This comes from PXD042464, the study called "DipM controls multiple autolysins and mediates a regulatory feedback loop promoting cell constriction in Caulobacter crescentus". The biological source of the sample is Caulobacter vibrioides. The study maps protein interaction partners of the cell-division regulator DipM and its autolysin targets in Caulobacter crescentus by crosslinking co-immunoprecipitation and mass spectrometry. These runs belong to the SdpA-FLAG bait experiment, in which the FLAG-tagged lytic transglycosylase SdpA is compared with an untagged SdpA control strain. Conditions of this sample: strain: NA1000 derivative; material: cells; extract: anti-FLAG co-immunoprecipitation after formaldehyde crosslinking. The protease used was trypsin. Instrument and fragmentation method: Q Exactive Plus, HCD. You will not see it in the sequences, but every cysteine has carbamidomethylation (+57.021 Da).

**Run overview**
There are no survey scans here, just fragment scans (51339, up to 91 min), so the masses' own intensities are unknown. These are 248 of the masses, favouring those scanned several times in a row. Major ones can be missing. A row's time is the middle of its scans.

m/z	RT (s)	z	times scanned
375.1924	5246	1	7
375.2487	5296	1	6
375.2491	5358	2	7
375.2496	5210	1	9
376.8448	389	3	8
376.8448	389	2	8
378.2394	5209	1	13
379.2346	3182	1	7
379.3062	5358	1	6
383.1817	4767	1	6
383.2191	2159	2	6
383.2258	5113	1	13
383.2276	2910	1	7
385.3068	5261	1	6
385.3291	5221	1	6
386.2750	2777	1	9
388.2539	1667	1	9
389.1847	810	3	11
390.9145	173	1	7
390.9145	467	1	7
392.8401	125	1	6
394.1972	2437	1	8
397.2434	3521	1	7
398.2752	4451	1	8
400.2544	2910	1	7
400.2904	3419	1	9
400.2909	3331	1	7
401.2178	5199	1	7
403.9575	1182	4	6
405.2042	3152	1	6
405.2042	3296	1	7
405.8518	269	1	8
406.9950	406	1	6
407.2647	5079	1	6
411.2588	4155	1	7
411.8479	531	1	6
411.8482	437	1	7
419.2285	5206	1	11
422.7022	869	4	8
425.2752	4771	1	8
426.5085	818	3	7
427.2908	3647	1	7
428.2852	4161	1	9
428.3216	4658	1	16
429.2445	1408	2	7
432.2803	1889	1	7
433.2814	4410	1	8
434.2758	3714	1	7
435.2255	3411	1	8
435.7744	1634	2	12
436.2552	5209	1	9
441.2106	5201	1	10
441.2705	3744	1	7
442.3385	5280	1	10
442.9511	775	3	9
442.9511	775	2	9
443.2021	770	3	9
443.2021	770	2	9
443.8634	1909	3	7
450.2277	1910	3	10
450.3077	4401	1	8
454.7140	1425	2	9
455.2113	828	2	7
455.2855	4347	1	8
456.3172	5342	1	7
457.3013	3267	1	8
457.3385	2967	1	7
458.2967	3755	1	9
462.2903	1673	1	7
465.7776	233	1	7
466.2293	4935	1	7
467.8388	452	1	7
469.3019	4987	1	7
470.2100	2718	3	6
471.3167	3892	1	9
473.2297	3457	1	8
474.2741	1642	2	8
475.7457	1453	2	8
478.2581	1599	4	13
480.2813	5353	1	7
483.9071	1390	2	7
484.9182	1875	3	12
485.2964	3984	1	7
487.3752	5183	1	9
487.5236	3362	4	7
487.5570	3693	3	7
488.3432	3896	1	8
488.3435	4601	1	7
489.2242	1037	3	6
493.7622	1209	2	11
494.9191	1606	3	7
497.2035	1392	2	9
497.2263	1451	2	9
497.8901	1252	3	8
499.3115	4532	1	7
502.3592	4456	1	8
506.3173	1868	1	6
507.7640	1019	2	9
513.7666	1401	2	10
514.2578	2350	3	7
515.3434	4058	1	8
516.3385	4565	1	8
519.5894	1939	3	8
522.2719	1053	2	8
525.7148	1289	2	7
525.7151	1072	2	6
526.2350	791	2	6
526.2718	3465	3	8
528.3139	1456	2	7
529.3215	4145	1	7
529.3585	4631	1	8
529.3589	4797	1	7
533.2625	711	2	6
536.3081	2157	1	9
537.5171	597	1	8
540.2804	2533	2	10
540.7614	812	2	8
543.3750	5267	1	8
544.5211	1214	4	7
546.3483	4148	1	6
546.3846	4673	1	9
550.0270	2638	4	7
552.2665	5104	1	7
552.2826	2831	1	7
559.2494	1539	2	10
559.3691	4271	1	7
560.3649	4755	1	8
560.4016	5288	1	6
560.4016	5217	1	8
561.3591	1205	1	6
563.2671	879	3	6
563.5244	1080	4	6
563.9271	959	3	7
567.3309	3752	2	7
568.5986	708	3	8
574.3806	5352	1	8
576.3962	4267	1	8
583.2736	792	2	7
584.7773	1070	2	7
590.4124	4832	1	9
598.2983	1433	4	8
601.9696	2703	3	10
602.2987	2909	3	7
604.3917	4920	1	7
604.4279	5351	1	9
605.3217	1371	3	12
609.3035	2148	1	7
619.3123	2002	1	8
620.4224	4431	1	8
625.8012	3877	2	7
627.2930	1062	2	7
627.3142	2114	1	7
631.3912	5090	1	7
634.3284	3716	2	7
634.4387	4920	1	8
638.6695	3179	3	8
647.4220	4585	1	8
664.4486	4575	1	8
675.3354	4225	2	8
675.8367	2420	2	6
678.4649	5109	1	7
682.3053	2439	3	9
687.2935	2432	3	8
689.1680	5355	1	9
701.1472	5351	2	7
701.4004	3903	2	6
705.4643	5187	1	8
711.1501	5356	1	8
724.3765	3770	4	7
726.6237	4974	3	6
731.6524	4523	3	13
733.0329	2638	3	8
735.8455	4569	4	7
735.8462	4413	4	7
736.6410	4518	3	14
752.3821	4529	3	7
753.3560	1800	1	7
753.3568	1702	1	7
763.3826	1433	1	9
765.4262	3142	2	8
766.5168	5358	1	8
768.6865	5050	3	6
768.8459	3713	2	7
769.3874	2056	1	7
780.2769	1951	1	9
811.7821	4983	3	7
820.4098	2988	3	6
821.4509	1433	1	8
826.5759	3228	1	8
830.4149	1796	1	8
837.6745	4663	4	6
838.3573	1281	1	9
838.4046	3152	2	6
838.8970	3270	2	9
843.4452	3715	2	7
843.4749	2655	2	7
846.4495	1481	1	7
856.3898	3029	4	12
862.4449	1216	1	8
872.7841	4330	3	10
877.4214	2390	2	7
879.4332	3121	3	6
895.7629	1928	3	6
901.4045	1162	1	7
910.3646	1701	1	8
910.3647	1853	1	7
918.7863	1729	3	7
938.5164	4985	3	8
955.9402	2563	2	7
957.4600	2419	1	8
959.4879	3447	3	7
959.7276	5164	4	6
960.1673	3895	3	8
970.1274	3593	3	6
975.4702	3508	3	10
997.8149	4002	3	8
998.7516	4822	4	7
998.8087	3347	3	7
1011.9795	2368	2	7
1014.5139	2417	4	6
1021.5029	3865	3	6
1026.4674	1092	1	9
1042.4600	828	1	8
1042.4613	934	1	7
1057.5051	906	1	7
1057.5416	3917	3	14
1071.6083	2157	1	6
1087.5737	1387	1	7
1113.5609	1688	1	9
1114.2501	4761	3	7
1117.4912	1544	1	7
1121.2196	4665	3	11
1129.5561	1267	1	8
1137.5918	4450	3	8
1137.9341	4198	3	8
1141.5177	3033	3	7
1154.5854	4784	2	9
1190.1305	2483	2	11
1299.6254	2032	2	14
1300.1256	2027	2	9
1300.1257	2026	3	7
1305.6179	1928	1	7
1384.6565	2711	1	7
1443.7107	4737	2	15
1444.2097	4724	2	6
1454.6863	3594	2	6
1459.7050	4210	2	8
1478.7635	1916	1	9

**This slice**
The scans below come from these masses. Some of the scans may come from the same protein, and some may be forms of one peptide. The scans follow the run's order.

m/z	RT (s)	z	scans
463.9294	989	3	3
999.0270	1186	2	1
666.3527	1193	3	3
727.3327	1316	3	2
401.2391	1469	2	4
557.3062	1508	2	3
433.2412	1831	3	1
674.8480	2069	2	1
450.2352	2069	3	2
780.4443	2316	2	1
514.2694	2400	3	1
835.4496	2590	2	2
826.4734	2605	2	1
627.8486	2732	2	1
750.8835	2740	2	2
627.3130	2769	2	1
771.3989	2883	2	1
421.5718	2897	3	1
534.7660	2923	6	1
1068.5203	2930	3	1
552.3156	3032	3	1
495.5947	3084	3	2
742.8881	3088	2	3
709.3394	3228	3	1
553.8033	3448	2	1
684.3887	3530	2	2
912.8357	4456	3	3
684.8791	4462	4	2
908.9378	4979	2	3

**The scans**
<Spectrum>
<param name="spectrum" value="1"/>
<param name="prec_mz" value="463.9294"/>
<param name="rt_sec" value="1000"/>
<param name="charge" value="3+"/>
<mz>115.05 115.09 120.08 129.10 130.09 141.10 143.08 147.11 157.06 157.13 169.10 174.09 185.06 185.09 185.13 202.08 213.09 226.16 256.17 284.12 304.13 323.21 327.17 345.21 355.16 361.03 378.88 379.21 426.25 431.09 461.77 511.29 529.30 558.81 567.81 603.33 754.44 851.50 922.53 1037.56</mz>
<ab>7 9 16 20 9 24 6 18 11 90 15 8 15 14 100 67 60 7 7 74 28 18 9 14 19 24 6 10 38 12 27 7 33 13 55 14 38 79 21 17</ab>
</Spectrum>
Candidates, best first:
1. LAAPDAPPKPSPTK - 0.99
Fragment matches: {"147.11": "y1", "345.21": "y3", "529.30": "y5", "754.44": "y7", "851.50": "y8", "426.25": "y8(2+)", "922.53": "y9", "461.77": "y9(2+)", "1037.56": "y10", "567.81": "y11(2+)", "378.88": "y11(3+)", "603.33": "y12(2+)", "185.13": "b2", "256.17": "b3", "129.10": "y1-H2O", "130.09": "y1-NH3", "511.29": "y5-H2O", "558.81": "y11-H2O(2+)", "157.13": "a2", "115.09": "internal AA-CO", "141.10": "internal AP-CO", "143.08": "internal AA", "169.10": "internal AP", "185.09": "internal PS", "213.09": "internal PD", "226.16": "internal PK", "284.12": "internal APD", "323.21": "internal PPK", "355.16": "internal AAPD"}

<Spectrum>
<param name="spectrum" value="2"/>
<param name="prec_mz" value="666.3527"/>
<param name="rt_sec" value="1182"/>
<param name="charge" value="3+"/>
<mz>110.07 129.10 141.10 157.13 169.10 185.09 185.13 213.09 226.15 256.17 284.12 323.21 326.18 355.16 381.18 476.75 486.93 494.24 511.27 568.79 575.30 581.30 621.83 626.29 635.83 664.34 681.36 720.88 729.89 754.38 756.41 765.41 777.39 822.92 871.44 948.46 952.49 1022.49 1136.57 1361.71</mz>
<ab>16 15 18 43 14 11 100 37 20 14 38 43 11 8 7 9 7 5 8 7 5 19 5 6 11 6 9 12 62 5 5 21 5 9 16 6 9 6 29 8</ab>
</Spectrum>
Relative to scan 1, this peptide measures about 607.27 Da heavier. The peaks in common include that scan's b2 and b3. Shifted by that mass, divided by the ion's charge: scan 1's y1 to 754.38 (y7 here), y3 to 952.49 (y9 here), y5 to 1136.57 (y11 here), y7 to 1361.71 (y13 here), y8(2+) to 729.89 (y14(2+) here).
Candidates, best first:
1. LAAPDAPPKPSPTKDQGHGL - 0.99
Fragment matches: {"326.18": "y3", "511.27": "y5", "626.29": "y6", "754.38": "y7", "952.49": "y9", "476.75": "y9(2+)", "1136.57": "y11", "568.79": "y11(2+)", "1361.71": "y13", "681.36": "y13(2+)", "729.89": "y14(2+)", "765.41": "y15(2+)", "822.92": "y16(2+)", "871.44": "y17(2+)", "581.30": "y17(3+)", "185.13": "b2", "256.17": "b3", "1022.49": "y10-NH3", "720.88": "y14-H2O(2+)", "756.41": "y15-H2O(2+)", "157.13": "a2", "141.10": "internal AP-CO", "169.10": "internal AP", "185.09": "internal PS", "213.09": "internal PD", "226.15": "internal PK", "284.12": "internal APD", "323.21": "internal PPK", "355.16": "internal AAPD", "381.18": "internal PDAP", "110.07": "imm H"}

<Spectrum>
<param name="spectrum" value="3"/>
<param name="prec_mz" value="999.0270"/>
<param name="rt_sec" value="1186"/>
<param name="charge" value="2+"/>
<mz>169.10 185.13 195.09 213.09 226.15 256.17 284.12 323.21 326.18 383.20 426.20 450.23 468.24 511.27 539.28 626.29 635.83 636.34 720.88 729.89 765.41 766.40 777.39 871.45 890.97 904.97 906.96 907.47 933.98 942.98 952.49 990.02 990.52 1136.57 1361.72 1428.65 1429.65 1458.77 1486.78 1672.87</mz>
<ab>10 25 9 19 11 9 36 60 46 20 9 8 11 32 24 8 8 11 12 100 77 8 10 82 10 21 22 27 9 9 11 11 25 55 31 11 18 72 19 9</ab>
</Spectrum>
The same neutral mass as scan 2, at another charge and at about the same time. The peaks in common include scan 2's y5, y6, y9, y11, y13, y14(2+), y15(2+) and y17(2+).
Candidates, best first:
1. LAAPDAPPKPSPTKDQGHGL - 0.99
Fragment matches: {"326.18": "y3", "383.20": "y4", "511.27": "y5", "626.29": "y6", "952.49": "y9", "1136.57": "y11", "1361.72": "y13", "1458.77": "y14", "729.89": "y14(2+)", "765.41": "y15(2+)", "871.45": "y17(2+)", "906.96": "y18(2+)", "185.13": "b2", "256.17": "b3", "468.24": "b5", "539.28": "b6", "636.34": "b7", "1486.78": "b15", "904.97": "b18(2+)", "720.88": "y14-H2O(2+)", "933.98": "y19-NH3(2+)", "450.23": "b5-H2O", "990.02": "parent-H2O(2+)", "990.52": "parent-NH3(2+)", "169.10": "internal AP", "195.09": "internal GH", "213.09": "internal PD", "226.15": "internal PK", "284.12": "internal APD", "323.21": "internal PPK", "907.47": "y18(2+) 13C"}

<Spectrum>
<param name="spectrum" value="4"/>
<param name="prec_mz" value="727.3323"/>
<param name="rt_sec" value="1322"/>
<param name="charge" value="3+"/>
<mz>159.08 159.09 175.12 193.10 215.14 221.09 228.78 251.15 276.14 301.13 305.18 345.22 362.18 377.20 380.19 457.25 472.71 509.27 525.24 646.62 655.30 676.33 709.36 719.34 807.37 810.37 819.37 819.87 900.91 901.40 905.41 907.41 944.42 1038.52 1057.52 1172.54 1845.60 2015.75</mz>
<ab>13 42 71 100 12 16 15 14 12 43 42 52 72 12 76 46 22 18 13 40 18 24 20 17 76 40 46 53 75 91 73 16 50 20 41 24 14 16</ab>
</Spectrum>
Candidates, best first:
1. EIHYAEGAHDLHMESDAVR - 0.99
Fragment matches: {"175.12": "y1", "345.22": "y3", "676.33": "y6", "807.37": "y7", "944.42": "y8", "472.71": "y8(2+)", "1057.52": "y9", "1172.54": "y10", "655.30": "y11(2+)", "719.34": "y13(2+)", "819.37": "y15(2+)", "900.91": "y16(2+)", "646.62": "y17(3+)", "380.19": "b3", "810.37": "y15-H2O(2+)", "362.18": "b3-H2O", "525.24": "b4-H2O", "215.14": "a2", "251.15": "internal IH", "301.13": "internal HY", "819.87": "y15(2+) 13C", "901.40": "y16(2+) 13C"}

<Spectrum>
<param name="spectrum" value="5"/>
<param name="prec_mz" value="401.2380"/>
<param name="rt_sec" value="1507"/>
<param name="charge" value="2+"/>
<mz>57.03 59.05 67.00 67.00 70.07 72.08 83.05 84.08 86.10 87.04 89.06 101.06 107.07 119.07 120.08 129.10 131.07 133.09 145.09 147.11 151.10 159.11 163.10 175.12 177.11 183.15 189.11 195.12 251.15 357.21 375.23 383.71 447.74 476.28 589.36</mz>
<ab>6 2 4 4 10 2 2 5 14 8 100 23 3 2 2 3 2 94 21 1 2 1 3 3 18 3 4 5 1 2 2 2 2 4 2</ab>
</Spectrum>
Candidates, best first: unidentified

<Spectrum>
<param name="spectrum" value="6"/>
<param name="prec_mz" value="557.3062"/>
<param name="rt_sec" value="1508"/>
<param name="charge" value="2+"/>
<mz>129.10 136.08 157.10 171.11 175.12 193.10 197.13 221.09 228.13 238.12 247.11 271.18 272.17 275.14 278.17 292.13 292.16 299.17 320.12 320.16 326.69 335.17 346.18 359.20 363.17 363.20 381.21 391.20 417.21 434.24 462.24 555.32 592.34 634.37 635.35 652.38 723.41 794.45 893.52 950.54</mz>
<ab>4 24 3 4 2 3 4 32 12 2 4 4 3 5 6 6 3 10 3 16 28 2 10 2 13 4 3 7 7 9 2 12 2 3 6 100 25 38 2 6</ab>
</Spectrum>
Candidates, best first:
1. YGVAAPPVSPR - 0.99
Fragment matches: {"175.12": "y1", "272.17": "y2", "359.20": "y3", "555.32": "y5", "278.17": "y5(2+)", "652.38": "y6", "326.69": "y6(2+)", "723.41": "y7", "794.45": "y8", "893.52": "y9", "950.54": "y10", "221.09": "b2", "320.16": "b3", "391.20": "b4", "462.24": "b5", "634.37": "y6-H2O", "635.35": "y6-NH3", "193.10": "a2", "292.16": "a3", "363.20": "a4", "434.24": "a5", "129.10": "internal GV-CO", "157.10": "internal GV", "171.11": "internal VA", "197.13": "internal PV", "228.13": "internal GVA", "299.17": "internal GVAA", "381.21": "internal PPVS", "136.08": "imm Y"}

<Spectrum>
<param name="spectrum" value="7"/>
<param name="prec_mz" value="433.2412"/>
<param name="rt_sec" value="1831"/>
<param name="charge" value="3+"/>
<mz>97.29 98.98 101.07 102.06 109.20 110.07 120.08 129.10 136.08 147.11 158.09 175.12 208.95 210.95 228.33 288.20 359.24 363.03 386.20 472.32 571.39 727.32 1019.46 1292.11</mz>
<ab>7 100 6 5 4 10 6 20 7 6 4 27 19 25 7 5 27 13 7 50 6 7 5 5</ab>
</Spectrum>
Candidates, best first:
1. AKADPDEVLALR - 0.98
Fragment matches: {"175.12": "y1", "288.20": "y2", "359.24": "y3", "472.32": "y4", "571.39": "y5", "386.20": "b4", "727.32": "b7", "158.09": "y1-NH3", "102.06": "imm E"}

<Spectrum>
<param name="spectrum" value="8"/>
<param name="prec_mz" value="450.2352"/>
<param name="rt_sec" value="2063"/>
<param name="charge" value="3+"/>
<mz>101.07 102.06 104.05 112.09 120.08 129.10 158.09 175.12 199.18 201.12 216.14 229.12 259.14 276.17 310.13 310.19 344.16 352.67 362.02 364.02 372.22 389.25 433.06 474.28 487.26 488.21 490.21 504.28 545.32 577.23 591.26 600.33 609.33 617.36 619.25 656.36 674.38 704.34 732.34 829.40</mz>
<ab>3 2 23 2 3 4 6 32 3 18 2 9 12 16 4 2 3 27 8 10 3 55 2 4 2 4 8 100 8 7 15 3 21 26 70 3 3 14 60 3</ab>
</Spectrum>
Candidates, best first:
1. MSRDELIDLTR - 0.99
Fragment matches: {"175.12": "y1", "276.17": "y2", "389.25": "y3", "504.28": "y4", "617.36": "y5", "609.33": "y10(2+)", "490.21": "b4", "619.25": "b5", "310.13": "b5(2+)", "732.34": "b6", "158.09": "y1-NH3", "259.14": "y2-NH3", "372.22": "y3-NH3", "591.26": "a5", "704.34": "a6", "201.12": "internal ID-CO", "229.12": "internal ID", "488.21": "internal SRDE", "102.06": "imm E", "104.05": "imm M", "112.09": "imm R-NH3"}

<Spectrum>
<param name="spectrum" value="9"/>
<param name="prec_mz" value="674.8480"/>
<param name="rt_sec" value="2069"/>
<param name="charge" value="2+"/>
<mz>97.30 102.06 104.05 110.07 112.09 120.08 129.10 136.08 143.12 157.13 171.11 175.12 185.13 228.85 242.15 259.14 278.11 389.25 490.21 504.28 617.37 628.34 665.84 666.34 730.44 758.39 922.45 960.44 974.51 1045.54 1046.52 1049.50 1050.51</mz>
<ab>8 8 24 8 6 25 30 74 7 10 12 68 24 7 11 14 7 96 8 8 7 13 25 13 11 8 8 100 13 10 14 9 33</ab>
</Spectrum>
Same neutral mass as scan 8, at another charge and at about the same time. Recurring here: that scan's b4, y1, y3, y4 and y5.
Candidates, best first:
1. MSRDELIDLTR - 0.99
Fragment matches: {"175.12": "y1", "389.25": "y3", "504.28": "y4", "617.37": "y5", "730.44": "y6", "974.51": "y8", "490.21": "b4", "960.44": "b8", "259.14": "y2-NH3", "665.84": "parent-H2O(2+)", "666.34": "parent-NH3(2+)", "102.06": "imm E", "104.05": "imm M", "112.09": "imm R-NH3"}

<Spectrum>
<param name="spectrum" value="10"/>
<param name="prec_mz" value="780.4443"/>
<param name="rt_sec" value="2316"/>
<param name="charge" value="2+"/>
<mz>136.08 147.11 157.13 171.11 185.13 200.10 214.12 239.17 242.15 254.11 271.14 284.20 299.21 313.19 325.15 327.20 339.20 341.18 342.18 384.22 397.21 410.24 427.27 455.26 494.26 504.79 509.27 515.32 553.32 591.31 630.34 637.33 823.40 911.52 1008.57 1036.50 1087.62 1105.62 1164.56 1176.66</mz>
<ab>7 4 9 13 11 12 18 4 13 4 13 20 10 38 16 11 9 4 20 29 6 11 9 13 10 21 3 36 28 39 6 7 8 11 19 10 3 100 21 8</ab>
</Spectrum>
Candidates, best first:
1. ALQAAPPPALDPATVK - 0.99
Fragment matches: {"147.11": "y1", "515.32": "y5", "630.34": "y6", "911.52": "y9", "1008.57": "y10", "504.79": "y10(2+)", "1105.62": "y11", "553.32": "y11(2+)", "1176.66": "y12", "185.13": "b2", "313.19": "b3", "384.22": "b4", "455.26": "b5", "1087.62": "y11-H2O", "157.13": "a2", "427.27": "a5", "200.10": "internal QA", "242.15": "internal LQ", "271.14": "internal QAA", "397.21": "internal PALD", "494.26": "internal PPALD", "591.31": "internal PPPALD"}

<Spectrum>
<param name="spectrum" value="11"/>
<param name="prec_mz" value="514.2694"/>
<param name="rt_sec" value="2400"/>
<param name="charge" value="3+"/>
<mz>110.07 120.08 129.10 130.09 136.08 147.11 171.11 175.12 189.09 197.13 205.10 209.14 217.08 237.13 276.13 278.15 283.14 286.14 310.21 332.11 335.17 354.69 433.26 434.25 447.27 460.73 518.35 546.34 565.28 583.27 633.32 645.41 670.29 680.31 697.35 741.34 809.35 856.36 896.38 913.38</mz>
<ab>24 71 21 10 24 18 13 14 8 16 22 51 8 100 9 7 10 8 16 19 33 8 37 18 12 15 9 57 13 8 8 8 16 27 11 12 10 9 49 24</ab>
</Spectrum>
Candidates, best first:
1. HVPVLVSEDMVGMK - 0.99
Fragment matches: {"147.11": "y1", "278.15": "y2", "335.17": "y3", "434.25": "y4", "565.28": "y5", "283.14": "y5(2+)", "680.31": "y6", "809.35": "y7", "896.38": "y8", "237.13": "b2", "433.26": "b4", "546.34": "b5", "645.41": "b6", "129.10": "y1-H2O", "130.09": "y1-NH3", "209.14": "a2", "518.35": "a5", "189.09": "internal SE-CO", "197.13": "internal VP", "217.08": "internal SE", "310.21": "internal PVL", "332.11": "internal SED", "110.07": "imm H"}

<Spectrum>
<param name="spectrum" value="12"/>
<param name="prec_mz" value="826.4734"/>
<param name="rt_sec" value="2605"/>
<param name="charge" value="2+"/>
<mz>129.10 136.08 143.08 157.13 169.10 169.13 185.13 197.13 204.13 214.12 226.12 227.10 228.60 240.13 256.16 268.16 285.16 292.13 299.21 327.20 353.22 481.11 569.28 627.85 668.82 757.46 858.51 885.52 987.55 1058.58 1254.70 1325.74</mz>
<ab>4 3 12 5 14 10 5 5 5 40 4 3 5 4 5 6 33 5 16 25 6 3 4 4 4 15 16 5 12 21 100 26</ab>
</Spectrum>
Candidates, best first:
1. AAAIAPVAETPTLTVAR - 0.99
Fragment matches: {"757.46": "y7", "858.51": "y8", "987.55": "y9", "1058.58": "y10", "1254.70": "y12", "627.85": "y12(2+)", "1325.74": "y13", "143.08": "b2", "214.12": "b3", "327.20": "b4", "299.21": "a4", "157.13": "internal AI-CO", "169.10": "internal AP", "169.13": "internal PV-CO", "185.13": "internal AI", "197.13": "internal PV", "256.16": "internal AAI", "268.16": "internal APV", "353.22": "internal AIAP"}

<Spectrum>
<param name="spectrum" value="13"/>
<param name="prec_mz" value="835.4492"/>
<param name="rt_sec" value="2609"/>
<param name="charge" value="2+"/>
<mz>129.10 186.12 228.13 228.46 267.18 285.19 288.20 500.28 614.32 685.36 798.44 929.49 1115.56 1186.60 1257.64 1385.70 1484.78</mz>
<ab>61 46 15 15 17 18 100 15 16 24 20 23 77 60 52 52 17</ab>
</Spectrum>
Candidates, best first:
1. GKVQAAWMLANPDLR - 0.99
Fragment matches: {"288.20": "y2", "500.28": "y4", "614.32": "y5", "685.36": "y6", "798.44": "y7", "929.49": "y8", "1115.56": "y9", "1186.60": "y10", "1257.64": "y11", "1385.70": "y12", "1484.78": "y13", "186.12": "b2", "285.19": "b3", "267.18": "b3-H2O", "228.13": "internal VQ"}

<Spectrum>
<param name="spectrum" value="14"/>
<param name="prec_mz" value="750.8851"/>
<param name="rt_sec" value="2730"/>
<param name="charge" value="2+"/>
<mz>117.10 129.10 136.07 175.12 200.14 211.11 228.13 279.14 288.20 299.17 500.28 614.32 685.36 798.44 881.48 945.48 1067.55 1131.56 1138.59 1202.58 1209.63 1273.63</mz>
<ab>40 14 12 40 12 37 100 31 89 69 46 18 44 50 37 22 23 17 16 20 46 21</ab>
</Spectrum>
Compared with scan 13, this peptide measures about 169.13 Da lighter. Shared peaks include scan 13's y2, y4, y5, y6 and y7.
Candidates, best first:
1. VQAAWM(+15.99)LANPDLR - 0.99
Fragment matches: {"175.12": "y1", "288.20": "y2", "500.28": "y4", "614.32": "y5", "685.36": "y6", "798.44": "y7", "945.48": "y8", "1131.56": "y9", "1202.58": "y10", "1273.63": "y11", "228.13": "b2", "299.17": "b3", "881.48": "y8-CH4SO", "1209.63": "y11-CH4SO", "211.11": "b2-NH3", "200.14": "a2"}

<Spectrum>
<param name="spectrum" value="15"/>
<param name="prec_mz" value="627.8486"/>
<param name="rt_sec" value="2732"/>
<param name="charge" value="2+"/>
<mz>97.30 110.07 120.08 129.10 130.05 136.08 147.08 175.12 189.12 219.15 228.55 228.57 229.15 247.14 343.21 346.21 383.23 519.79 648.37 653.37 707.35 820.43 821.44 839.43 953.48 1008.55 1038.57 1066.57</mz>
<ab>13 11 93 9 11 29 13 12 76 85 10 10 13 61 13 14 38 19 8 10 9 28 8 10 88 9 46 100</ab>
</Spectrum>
Candidates, best first:
1. FVVLGHGEGGLVA - 0.99
Fragment matches: {"189.12": "y2", "1008.55": "y11", "247.14": "b2", "346.21": "b3", "653.37": "b6", "839.43": "b8", "953.48": "b10", "1066.57": "b11", "219.15": "a2", "1038.57": "a11", "110.07": "imm H", "120.08": "imm F"}

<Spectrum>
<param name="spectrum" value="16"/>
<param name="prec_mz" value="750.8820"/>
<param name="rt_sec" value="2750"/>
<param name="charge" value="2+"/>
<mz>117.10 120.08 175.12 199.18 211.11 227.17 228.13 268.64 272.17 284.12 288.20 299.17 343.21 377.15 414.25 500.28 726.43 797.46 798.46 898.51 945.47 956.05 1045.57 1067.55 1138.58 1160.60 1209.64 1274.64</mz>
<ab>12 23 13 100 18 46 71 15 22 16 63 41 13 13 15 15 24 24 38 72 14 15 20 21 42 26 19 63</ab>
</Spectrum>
Same precursor as scan 14 and at about the same time. The peaks in common include that scan's b2, b3, y1, y2, y4, y7 and y8.
Candidates, best first:
1. VQAAWM(+15.99)LANPDLR - 0.99
Fragment matches: {"175.12": "y1", "288.20": "y2", "500.28": "y4", "798.46": "y7", "945.47": "y8", "228.13": "b2", "299.17": "b3", "1067.55": "y9-CH4SO", "1209.64": "y11-CH4SO", "211.11": "b2-NH3"}
Probable co-eluting peptide: LINDFTAQALAAPR/2 at m/z 750.91, with b2 227.17, y2 272.17, y3 343.21, y4 414.25, y7 726.43, y8 797.46, y9 898.51, y10 1045.57, y11 1160.60, y12 1274.64

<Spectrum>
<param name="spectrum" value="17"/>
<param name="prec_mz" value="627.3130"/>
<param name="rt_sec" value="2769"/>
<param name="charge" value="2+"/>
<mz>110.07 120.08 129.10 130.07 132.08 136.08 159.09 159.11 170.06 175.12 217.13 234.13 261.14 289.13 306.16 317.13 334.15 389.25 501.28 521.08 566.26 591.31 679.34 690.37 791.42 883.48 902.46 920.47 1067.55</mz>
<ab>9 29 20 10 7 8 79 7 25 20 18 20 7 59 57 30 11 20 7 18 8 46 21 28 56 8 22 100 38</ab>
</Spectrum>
Candidates, best first:
1. WFETVSDLTR - 0.99
Fragment matches: {"175.12": "y1", "389.25": "y3", "591.31": "y5", "690.37": "y6", "791.42": "y7", "920.47": "y8", "1067.55": "y9", "334.15": "b2", "902.46": "y8-H2O", "306.16": "a2", "120.08": "imm F", "159.09": "imm W"}

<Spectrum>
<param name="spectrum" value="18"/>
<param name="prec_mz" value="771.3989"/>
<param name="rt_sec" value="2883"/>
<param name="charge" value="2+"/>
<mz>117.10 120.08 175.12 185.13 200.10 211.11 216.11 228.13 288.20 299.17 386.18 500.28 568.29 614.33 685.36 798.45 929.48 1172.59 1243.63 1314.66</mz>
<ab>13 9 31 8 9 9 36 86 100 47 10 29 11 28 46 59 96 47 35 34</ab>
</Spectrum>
Candidates, best first: none found

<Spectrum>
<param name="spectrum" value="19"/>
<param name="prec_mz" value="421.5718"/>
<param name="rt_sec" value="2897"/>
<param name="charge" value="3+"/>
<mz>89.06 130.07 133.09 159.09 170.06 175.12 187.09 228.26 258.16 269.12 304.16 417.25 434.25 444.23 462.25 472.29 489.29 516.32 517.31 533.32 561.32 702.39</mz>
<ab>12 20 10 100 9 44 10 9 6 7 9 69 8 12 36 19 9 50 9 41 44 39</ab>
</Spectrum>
Candidates, best first:
1. RGFTVWVLER - 0.99
Fragment matches: {"175.12": "y1", "304.16": "y2", "417.25": "y3", "516.32": "y4", "702.39": "y5", "462.25": "b4", "561.32": "b5", "444.23": "b4-H2O", "434.25": "a4", "533.32": "a5", "159.09": "imm W"}

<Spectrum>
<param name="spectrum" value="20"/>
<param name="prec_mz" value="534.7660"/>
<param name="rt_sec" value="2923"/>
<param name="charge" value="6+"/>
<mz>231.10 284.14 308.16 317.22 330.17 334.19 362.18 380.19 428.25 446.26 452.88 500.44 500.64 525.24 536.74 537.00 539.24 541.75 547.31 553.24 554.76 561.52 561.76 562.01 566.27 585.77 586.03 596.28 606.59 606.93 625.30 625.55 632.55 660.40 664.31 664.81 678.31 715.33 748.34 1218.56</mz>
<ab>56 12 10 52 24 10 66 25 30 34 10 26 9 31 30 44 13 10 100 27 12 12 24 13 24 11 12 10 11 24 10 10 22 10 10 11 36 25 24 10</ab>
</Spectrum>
Candidates, best first:
1. EIHYAEGAHDLHMESDAVRVPWLTEVAK - 0.60
Fragment matches: {"317.22": "y3", "446.26": "y4", "547.31": "y5", "660.40": "y6", "380.19": "b3", "428.25": "y4-H2O", "362.18": "b3-H2O", "525.24": "b4-H2O", "596.28": "b5-H2O", "553.24": "b10-H2O(2+)", "1218.56": "b11-H2O", "678.31": "b12-H2O(2+)", "231.10": "internal TE", "284.14": "internal PW", "330.17": "internal TEV"}

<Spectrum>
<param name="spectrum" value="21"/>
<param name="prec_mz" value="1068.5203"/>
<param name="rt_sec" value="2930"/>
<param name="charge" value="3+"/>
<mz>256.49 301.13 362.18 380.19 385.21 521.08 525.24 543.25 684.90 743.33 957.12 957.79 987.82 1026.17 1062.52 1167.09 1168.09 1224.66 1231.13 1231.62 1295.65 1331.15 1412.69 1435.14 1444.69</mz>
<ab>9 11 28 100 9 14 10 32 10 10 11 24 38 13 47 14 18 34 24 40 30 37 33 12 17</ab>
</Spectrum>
Against scan 4, this peptide measures about 1023.56 Da heavier. The peaks in common include that scan's b3. Moved by the same mass, divided by the ion's charge: scan 4's y11(2+) to 1167.09 (y20(2+) here), y13(2+) to 1231.13 (y22(2+) here), y15(2+) to 1331.15 (y24(2+) here), y16(2+) to 1412.69 (y25(2+) here), y17(3+) to 987.82 (y26(3+) here).
Candidates, best first:
1. EIHYAEGAHDLHMESDAVRVPWLTEVAK - 0.60
Fragment matches: {"684.90": "y12(2+)", "1167.09": "y20(2+)", "1231.13": "y22(2+)", "1295.65": "y23(2+)", "1331.15": "y24(2+)", "1412.69": "y25(2+)", "987.82": "y26(3+)", "380.19": "b3", "543.25": "b4", "743.33": "b6", "362.18": "b3-H2O", "525.24": "b4-H2O", "1435.14": "b25-H2O(2+)", "1062.52": "parent-H2O(3+)", "301.13": "internal HY"}

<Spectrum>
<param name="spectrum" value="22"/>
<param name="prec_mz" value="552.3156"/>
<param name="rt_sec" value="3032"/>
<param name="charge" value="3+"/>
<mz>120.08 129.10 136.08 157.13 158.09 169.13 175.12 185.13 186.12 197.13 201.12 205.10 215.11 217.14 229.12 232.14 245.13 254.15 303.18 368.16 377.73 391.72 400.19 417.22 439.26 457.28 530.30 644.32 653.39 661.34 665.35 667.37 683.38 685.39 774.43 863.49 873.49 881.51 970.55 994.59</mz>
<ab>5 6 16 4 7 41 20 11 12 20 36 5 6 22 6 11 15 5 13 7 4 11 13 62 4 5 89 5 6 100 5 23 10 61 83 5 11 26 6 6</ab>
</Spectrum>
Candidates, best first:
1. DIGKATVPVLMLNAGR - 0.99
Fragment matches: {"175.12": "y1", "232.14": "y2", "303.18": "y3", "417.22": "y4", "530.30": "y5", "661.34": "y6", "774.43": "y7", "873.49": "y8", "970.55": "y9", "229.12": "b2", "685.39": "b7", "391.72": "b8(2+)", "881.51": "b9", "994.59": "b10", "158.09": "y1-NH3", "215.11": "y2-NH3", "400.19": "y4-NH3", "644.32": "y6-NH3", "667.37": "b7-H2O", "201.12": "a2", "169.13": "internal VP-CO", "186.12": "internal GK", "197.13": "internal VP", "217.14": "internal LM-CO", "245.13": "internal LM"}

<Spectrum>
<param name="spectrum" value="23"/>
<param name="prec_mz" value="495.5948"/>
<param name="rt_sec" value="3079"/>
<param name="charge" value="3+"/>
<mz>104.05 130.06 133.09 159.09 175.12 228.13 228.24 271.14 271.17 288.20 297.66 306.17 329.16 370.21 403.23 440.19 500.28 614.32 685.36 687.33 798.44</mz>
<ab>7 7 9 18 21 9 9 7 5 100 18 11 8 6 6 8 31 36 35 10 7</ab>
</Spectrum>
Relative to scan 16, this peptide measures about 15.99 Da lighter. The peaks in common include that scan's b2, y1, y2, y4 and y7.
Candidates, best first:
1. VQAAWMLANPDLR - 0.99
Fragment matches: {"175.12": "y1", "288.20": "y2", "403.23": "y3", "500.28": "y4", "614.32": "y5", "685.36": "y6", "798.44": "y7", "228.13": "b2", "370.21": "b4", "687.33": "b6", "271.17": "a3", "271.14": "internal QAA", "329.16": "internal AAW", "104.05": "imm M", "159.09": "imm W"}

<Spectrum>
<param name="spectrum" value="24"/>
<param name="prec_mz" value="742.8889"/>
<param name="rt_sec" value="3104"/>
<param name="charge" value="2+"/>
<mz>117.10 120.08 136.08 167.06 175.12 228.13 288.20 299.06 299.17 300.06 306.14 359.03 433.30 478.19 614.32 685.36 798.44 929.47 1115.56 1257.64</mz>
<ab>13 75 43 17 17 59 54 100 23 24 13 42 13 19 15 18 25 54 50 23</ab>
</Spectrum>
Same neutral mass as scan 23, at another charge and at about the same time. Shared peaks include scan 23's b2, y1, y2, y5, y6 and y7.
Candidates, best first:
1. VQAAWMLANPDLR - 0.99
Fragment matches: {"175.12": "y1", "288.20": "y2", "614.32": "y5", "685.36": "y6", "798.44": "y7", "1115.56": "y9", "1257.64": "y11", "228.13": "b2", "299.17": "b3"}

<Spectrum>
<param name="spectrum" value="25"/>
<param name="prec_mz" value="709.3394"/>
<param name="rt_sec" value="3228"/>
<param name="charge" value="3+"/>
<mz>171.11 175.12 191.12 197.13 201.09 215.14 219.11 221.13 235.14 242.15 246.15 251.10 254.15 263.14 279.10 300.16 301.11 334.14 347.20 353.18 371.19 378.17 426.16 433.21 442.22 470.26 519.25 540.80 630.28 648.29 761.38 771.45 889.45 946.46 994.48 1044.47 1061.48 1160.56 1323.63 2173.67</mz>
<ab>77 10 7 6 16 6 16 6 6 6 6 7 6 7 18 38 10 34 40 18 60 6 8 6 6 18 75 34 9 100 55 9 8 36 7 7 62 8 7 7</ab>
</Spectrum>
Candidates, best first:
1. AVEAVAFDYVDGQLEGDTAR - 0.99
Fragment matches: {"175.12": "y1", "246.15": "y2", "347.20": "y3", "519.25": "y5", "648.29": "y6", "761.38": "y7", "946.46": "y9", "1061.48": "y10", "1160.56": "y11", "1323.63": "y12", "171.11": "b2", "300.16": "b3", "371.19": "b4", "470.26": "b5", "630.28": "y6-H2O", "353.18": "b4-H2O", "191.12": "internal AF-CO", "201.09": "internal EA", "219.11": "internal AF", "235.14": "internal YV-CO", "242.15": "internal QL", "251.10": "internal DY-CO", "263.14": "internal YV", "279.10": "internal DY", "301.11": "internal DGQ", "334.14": "internal AFD", "378.17": "internal DYV", "426.16": "internal FDY", "433.21": "internal VAFD"}

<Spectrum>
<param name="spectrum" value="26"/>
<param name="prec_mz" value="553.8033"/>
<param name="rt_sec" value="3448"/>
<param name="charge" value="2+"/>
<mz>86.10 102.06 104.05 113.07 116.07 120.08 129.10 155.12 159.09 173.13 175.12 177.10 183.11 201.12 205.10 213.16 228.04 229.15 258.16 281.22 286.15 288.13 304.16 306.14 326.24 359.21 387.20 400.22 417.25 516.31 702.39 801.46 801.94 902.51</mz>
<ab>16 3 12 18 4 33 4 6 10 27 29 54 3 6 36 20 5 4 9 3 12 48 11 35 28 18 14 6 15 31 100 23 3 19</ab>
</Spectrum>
Against scan 19, this peptide measures about 156.10 Da lighter. Shared peaks include that scan's y1, y2, y3, y4 and y5. Moved by the same mass: that scan's b4 to 306.14 (b3 here).
Candidates, best first:
1. GFTVWVLER - 0.99
Fragment matches: {"175.12": "y1", "304.16": "y2", "417.25": "y3", "516.31": "y4", "702.39": "y5", "801.46": "y6", "902.51": "y7", "205.10": "b2", "306.14": "b3", "286.15": "y2-H2O", "400.22": "y3-NH3", "288.13": "b3-H2O", "387.20": "b4-H2O", "177.10": "a2", "173.13": "internal TV-CO", "183.11": "internal TV-H2O", "201.12": "internal TV", "213.16": "internal VL", "86.10": "imm L/I", "102.06": "imm E", "120.08": "imm F", "159.09": "imm W"}

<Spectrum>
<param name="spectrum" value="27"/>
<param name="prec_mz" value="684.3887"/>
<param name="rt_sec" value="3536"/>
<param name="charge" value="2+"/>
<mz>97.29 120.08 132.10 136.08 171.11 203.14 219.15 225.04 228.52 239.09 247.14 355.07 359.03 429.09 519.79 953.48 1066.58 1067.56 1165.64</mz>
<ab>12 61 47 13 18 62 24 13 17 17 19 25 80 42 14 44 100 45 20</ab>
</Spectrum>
Against scan 15, the neutral mass is about 113.08 Da heavier. The peaks in common include that scan's b2, b10 and b11.
Candidates, best first:
1. FVVLGHGEGGLVAL - 0.90
Fragment matches: {"132.10": "y1", "203.14": "y2", "247.14": "b2", "953.48": "b10", "1066.58": "b11", "1165.64": "b12", "219.15": "a2", "171.11": "internal LG", "120.08": "imm F"}

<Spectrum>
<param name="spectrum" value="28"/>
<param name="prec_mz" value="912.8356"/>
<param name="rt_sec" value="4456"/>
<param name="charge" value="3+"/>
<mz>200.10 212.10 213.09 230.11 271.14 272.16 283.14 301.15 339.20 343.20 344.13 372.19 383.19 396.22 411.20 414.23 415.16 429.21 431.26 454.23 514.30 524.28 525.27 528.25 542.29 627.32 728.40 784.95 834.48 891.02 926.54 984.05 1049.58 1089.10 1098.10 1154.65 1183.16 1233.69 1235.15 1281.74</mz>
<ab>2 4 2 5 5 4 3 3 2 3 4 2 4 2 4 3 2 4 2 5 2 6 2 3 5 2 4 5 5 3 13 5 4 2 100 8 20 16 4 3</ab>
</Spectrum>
Candidates, best first:
1. AAQTGLPMDALVLSSPAFGLSALPRPR - 0.90
Fragment matches: {"1281.74": "y12", "728.40": "y14(2+)", "784.95": "y15(2+)", "834.48": "y16(2+)", "891.02": "y17(2+)", "926.54": "y18(2+)", "984.05": "y19(2+)", "1049.58": "y20(2+)", "1098.10": "y21(2+)", "1154.65": "y22(2+)", "1183.16": "y23(2+)", "1233.69": "y24(2+)", "271.14": "b3", "372.19": "b4", "429.21": "b5", "542.29": "b6", "1089.10": "y21-H2O(2+)", "411.20": "b5-H2O", "524.28": "b6-H2O", "514.30": "a6", "200.10": "internal AQ", "212.10": "internal QT-H2O", "230.11": "internal QT", "272.16": "internal TGL", "283.14": "internal AQT-H2O", "301.15": "internal AQT", "344.13": "internal PMD", "415.16": "internal PMDA", "528.25": "internal PMDAL", "627.32": "internal PMDALV"}

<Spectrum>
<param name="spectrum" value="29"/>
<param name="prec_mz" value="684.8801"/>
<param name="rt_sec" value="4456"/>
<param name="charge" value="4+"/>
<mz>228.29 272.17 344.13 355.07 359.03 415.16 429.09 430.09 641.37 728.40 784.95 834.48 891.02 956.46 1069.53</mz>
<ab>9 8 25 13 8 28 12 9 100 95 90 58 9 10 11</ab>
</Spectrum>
Same neutral mass as scan 28, at another charge and at about the same time. Shared peaks include that scan's y14(2+), y15(2+), y16(2+) and y17(2+).
Candidates, best first:
1. AAQTGLPMDALVLSSPAFGLSALPRPR - 0.60
Fragment matches: {"272.17": "y2", "641.37": "y12(2+)", "728.40": "y14(2+)", "784.95": "y15(2+)", "834.48": "y16(2+)", "891.02": "y17(2+)", "956.46": "b10", "1069.53": "b11", "344.13": "internal PMD", "415.16": "internal PMDA"}

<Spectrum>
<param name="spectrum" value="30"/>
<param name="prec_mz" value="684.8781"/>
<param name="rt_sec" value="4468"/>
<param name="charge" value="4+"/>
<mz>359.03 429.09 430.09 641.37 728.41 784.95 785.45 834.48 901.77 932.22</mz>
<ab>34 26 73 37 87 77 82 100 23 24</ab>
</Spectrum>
Same neutral mass as scan 28, in a different charge state and at about the same time. Shared peaks include that scan's y14(2+), y15(2+) and y16(2+).
Candidates, best first:
1. AAQTGLPMDALVLSSPAFGLSALPRPR - 0.60
Fragment matches: {"641.37": "y12(2+)", "728.41": "y14(2+)", "784.95": "y15(2+)", "834.48": "y16(2+)", "785.45": "y15(2+) 13C"}

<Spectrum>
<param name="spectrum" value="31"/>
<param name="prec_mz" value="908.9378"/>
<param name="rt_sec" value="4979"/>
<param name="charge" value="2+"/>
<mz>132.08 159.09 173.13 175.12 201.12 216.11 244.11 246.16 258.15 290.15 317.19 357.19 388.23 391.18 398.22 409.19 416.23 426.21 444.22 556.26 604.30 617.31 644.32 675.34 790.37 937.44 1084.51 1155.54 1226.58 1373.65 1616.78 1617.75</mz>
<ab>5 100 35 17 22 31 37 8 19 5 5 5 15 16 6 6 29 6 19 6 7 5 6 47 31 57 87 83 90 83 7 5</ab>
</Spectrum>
Candidates, best first:
1. SLGWFAAFFDASEAAAR - 0.99
Fragment matches: {"175.12": "y1", "246.16": "y2", "317.19": "y3", "388.23": "y4", "604.30": "y6", "675.34": "y7", "790.37": "y8", "937.44": "y9", "1084.51": "y10", "1155.54": "y11", "1226.58": "y12", "1373.65": "y13", "201.12": "b2", "258.15": "b3", "444.22": "b4", "426.21": "b4-H2O", "644.32": "b6-H2O", "173.13": "a2", "416.23": "a4", "216.11": "internal GW-CO", "244.11": "internal GW", "357.19": "internal LGW", "391.18": "internal GWF", "159.09": "imm W"}

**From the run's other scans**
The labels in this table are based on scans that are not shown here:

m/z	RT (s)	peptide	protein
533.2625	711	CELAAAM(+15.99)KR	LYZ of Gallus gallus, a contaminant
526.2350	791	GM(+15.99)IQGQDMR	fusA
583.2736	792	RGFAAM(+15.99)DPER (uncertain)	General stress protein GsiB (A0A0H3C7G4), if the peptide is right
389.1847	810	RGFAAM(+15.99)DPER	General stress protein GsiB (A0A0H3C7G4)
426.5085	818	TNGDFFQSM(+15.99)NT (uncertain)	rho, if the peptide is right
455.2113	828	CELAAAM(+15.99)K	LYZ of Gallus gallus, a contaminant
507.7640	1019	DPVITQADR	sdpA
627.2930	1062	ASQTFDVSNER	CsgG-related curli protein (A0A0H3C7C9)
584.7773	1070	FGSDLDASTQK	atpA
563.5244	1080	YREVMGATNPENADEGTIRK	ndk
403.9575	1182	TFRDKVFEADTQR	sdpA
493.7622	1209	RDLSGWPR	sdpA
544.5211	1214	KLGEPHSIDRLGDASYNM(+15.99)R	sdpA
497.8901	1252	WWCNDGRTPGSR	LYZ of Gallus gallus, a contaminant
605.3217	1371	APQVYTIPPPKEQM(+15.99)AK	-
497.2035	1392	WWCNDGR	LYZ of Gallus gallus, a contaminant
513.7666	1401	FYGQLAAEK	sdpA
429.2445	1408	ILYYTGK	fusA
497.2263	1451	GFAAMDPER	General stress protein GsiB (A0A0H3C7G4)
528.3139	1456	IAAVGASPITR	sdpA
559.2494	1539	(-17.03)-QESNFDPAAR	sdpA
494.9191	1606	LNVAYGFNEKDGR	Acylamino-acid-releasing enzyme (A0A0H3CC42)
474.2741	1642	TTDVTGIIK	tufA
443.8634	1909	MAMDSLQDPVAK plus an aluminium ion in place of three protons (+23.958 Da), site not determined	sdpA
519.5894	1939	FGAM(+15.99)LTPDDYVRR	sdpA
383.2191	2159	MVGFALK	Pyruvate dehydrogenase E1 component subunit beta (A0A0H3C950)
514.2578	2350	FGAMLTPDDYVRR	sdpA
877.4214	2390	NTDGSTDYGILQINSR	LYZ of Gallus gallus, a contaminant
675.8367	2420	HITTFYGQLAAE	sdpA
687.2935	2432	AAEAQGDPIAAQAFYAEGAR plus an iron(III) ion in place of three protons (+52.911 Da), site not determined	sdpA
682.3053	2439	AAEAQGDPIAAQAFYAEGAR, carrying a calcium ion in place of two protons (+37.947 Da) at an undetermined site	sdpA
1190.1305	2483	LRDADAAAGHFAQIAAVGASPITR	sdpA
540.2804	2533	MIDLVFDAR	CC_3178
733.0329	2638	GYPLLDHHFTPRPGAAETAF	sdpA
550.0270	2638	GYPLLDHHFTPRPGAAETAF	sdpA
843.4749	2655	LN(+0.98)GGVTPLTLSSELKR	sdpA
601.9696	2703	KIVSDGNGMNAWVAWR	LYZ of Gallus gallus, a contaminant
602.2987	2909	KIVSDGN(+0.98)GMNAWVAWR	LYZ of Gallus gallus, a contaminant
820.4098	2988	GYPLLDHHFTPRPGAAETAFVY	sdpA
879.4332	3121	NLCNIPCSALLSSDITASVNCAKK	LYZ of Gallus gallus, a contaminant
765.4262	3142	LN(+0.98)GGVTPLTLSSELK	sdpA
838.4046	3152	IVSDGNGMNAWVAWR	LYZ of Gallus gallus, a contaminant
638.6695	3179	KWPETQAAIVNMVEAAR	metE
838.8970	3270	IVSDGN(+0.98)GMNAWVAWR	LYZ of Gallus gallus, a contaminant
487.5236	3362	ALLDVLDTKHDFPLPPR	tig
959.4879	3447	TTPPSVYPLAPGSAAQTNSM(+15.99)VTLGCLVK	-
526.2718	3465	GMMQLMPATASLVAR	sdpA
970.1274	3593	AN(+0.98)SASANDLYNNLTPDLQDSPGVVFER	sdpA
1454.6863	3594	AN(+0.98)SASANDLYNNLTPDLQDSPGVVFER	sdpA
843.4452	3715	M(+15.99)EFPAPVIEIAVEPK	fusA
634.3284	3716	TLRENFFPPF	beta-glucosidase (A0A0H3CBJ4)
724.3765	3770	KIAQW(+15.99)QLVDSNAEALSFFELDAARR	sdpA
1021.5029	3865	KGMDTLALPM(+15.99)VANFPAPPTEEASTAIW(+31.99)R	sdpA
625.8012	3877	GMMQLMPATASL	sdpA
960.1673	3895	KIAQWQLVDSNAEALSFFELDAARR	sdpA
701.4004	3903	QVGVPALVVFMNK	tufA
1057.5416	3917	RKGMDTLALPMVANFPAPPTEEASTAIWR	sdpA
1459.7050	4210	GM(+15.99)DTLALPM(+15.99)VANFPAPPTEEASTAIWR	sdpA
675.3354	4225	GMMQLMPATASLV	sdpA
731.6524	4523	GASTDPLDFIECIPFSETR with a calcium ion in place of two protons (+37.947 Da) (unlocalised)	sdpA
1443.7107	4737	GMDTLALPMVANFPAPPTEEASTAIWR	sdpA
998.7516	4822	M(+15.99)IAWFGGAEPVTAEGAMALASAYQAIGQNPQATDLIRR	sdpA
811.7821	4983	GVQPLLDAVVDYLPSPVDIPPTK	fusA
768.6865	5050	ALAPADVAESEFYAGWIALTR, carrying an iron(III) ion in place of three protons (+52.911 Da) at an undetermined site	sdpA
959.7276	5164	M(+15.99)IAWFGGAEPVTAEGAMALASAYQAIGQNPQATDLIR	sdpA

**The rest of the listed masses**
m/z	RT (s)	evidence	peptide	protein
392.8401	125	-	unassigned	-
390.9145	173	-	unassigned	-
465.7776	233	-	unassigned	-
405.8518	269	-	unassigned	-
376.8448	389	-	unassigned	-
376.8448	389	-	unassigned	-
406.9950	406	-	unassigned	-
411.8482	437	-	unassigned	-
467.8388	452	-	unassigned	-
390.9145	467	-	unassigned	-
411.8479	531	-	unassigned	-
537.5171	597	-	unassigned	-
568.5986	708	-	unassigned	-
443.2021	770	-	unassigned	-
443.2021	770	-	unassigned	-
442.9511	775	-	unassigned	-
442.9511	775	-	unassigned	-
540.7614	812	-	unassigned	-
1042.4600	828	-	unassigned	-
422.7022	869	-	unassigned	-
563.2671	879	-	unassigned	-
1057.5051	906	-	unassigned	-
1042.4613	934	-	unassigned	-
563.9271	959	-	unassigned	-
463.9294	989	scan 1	LAAPDAPPKPSPTK	Lysophospholipase L2 (A0A0H3C897)
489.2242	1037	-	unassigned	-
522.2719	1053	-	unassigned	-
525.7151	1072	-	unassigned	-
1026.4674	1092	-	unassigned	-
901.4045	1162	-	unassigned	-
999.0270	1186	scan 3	LAAPDAPPKPSPTKDQGHGL	Lysophospholipase L2 (A0A0H3C897)
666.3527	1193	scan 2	LAAPDAPPKPSPTKDQGHGL	Lysophospholipase L2 (A0A0H3C897)
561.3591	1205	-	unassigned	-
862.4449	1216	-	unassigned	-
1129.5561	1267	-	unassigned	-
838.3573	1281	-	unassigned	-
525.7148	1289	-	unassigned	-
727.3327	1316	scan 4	EIHYAEGAHDLHMESDAVR	Lysophospholipase L2 (A0A0H3C897)
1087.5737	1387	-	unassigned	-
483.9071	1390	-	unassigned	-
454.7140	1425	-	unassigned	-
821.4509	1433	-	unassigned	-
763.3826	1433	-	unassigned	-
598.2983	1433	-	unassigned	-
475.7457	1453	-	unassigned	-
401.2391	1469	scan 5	unassigned	-
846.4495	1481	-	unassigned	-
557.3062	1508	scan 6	YGVAAPPVSPR	Lysophospholipase L2 (A0A0H3C897)
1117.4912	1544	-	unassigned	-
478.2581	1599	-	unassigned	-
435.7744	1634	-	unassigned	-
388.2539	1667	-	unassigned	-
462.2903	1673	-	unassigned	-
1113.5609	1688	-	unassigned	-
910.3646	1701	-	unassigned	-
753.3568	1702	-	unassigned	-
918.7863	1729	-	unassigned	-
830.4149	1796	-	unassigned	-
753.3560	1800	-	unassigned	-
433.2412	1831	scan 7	AKADPDEVLALR	Lumazine-binding domain protein (A0A0H3C5U5)
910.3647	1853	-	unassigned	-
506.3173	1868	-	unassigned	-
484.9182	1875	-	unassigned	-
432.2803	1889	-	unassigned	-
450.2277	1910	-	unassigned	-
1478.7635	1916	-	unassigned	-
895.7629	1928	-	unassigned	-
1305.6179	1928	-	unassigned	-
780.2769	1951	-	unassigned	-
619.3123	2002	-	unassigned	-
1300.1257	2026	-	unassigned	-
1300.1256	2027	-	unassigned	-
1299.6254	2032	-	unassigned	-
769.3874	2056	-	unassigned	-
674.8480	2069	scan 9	MSRDELIDLTR	Lumazine-binding domain protein (A0A0H3C5U5)
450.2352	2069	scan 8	MSRDELIDLTR	Lumazine-binding domain protein (A0A0H3C5U5)
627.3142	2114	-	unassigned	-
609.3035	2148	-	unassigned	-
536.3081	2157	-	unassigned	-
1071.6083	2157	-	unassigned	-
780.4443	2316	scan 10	ALQAAPPPALDPATVK	Lumazine-binding domain protein (A0A0H3C5U5)
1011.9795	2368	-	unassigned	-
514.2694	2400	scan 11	HVPVLVSEDMVGMK	rpsS
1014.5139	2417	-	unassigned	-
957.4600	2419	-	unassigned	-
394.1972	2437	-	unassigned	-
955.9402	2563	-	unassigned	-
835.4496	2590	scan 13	GKVQAAWMLANPDLR	Lysophospholipase L2 (A0A0H3C897)
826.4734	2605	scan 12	AAAIAPVAETPTLTVAR	Xylan alpha-1,2-glucuronidase (A0A0H3CDD7)
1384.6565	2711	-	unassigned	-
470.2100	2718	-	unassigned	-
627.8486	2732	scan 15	FVVLGHGEGGLVA	Lysophospholipase L2 (A0A0H3C897)
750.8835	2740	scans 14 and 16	VQAAWM(+15.99)LANPDLR	Lysophospholipase L2 (A0A0H3C897)
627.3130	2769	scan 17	WFETVSDLTR	Lysophospholipase L2 (A0A0H3C897)
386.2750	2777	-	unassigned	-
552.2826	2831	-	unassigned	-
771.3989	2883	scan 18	unassigned	-
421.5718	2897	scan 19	RGFTVWVLER	Lysophospholipase L2 (A0A0H3C897)
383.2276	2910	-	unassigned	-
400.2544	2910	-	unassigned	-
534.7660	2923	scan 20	EIHYAEGAHDLHMESDAVRVPWLTEVAK (uncertain)	Lysophospholipase L2 (A0A0H3C897), if the peptide is right
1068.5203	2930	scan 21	EIHYAEGAHDLHMESDAVRVPWLTEVAK (uncertain)	Lysophospholipase L2 (A0A0H3C897), if the peptide is right
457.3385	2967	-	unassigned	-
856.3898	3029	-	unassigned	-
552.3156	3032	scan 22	DIGKATVPVLMLNAGR	Lysophospholipase L2 (A0A0H3C897)
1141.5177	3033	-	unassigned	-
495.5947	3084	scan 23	VQAAWMLANPDLR	Lysophospholipase L2 (A0A0H3C897)
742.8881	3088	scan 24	VQAAWMLANPDLR	Lysophospholipase L2 (A0A0H3C897)
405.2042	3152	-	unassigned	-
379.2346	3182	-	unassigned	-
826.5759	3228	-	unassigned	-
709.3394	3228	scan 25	AVEAVAFDYVDGQLEGDTAR	Lumazine-binding domain protein (A0A0H3C5U5)
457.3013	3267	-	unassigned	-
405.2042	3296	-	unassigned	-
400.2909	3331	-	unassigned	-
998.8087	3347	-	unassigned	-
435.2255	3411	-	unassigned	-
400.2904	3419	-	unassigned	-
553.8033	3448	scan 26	GFTVWVLER	Lysophospholipase L2 (A0A0H3C897)
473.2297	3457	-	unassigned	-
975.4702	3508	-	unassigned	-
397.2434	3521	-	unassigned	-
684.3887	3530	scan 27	FVVLGHGEGGLVAL	Lysophospholipase L2 (A0A0H3C897)
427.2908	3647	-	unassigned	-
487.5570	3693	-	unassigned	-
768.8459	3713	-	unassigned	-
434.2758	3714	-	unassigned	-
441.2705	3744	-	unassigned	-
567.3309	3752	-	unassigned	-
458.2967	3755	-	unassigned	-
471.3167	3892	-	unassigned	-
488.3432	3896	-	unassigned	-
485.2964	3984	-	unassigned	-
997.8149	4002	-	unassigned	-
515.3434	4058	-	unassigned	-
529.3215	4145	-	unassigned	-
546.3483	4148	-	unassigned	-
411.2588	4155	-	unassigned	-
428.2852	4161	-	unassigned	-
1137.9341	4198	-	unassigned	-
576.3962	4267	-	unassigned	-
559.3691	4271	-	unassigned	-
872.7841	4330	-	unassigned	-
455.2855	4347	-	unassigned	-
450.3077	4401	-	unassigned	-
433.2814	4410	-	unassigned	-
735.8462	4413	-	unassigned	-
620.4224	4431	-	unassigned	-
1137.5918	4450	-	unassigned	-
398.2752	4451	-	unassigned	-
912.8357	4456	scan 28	AAQTGLPMDALVLSSPAFGLSALPRPR	Lysophospholipase L2 (A0A0H3C897)
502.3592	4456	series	probably a PEG-type polymer or detergent, one of a series with steps of C2H4O	-
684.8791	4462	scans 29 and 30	AAQTGLPMDALVLSSPAFGLSALPRPR (uncertain)	Lysophospholipase L2 (A0A0H3C897), if the peptide is right
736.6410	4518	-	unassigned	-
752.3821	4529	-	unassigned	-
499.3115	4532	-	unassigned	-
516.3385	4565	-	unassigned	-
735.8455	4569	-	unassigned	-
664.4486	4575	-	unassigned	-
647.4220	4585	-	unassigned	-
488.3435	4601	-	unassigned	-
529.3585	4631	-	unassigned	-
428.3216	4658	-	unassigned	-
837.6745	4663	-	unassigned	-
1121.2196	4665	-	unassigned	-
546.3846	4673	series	probably a PEG-type polymer or detergent, one of a series with steps of C2H4O	-
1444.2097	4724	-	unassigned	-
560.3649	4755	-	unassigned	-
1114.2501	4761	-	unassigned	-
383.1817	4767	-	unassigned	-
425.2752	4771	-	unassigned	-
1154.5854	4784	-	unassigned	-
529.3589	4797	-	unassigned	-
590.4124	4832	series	probably a PEG-type polymer or detergent, one of a series with steps of C2H4O	-
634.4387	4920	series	probably a PEG-type polymer or detergent, one of a series with steps of C2H4O	-
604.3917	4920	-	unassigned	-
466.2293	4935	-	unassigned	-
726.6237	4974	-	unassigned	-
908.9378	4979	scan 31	SLGWFAAFFDASEAAAR	Lysophospholipase L2 (A0A0H3C897)
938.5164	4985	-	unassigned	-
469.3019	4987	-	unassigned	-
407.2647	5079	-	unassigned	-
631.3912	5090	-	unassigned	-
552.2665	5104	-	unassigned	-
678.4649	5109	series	probably a PEG-type polymer or detergent, one of a series with steps of C2H4O	-
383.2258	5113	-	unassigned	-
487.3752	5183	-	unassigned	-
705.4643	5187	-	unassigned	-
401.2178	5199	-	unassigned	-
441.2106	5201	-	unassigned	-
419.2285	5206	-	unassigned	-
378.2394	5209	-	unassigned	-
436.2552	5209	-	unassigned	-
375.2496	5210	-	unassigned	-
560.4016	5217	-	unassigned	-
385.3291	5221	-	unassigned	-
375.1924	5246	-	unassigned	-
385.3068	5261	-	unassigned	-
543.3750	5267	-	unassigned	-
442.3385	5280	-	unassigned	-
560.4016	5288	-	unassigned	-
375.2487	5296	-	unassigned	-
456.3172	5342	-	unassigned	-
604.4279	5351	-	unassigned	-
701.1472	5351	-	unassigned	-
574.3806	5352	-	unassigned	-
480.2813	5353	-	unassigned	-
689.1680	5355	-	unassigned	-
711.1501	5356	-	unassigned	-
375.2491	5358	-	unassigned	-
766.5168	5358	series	probably a PEG-type polymer or detergent, one of a series with steps of C2H4O	-
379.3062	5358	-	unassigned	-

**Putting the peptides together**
- Scans 1, 2, 3, 4, 6, 13, 14, 15, 16, 17, 19, 22, 23, 24, 26, 27, 28 and 31: 14 peptides of Lysophospholipase L2 (CCNA_01808, A0A0H3C897). These scans cover residues 64-74, 90-109, 153-166, 168-194, 239-253, 258-290, 311-329 and 339-358 of its 358 residues. Scans 20, 21, 29 and 30 may belong here too.
- Scans 7, 8, 9, 10 and 25: 4 peptides of Lumazine-binding domain protein (CCNA_00889, A0A0H3C5U5). These scans cover residues 10-45, 61-72 and 74-84 of its 147 residues.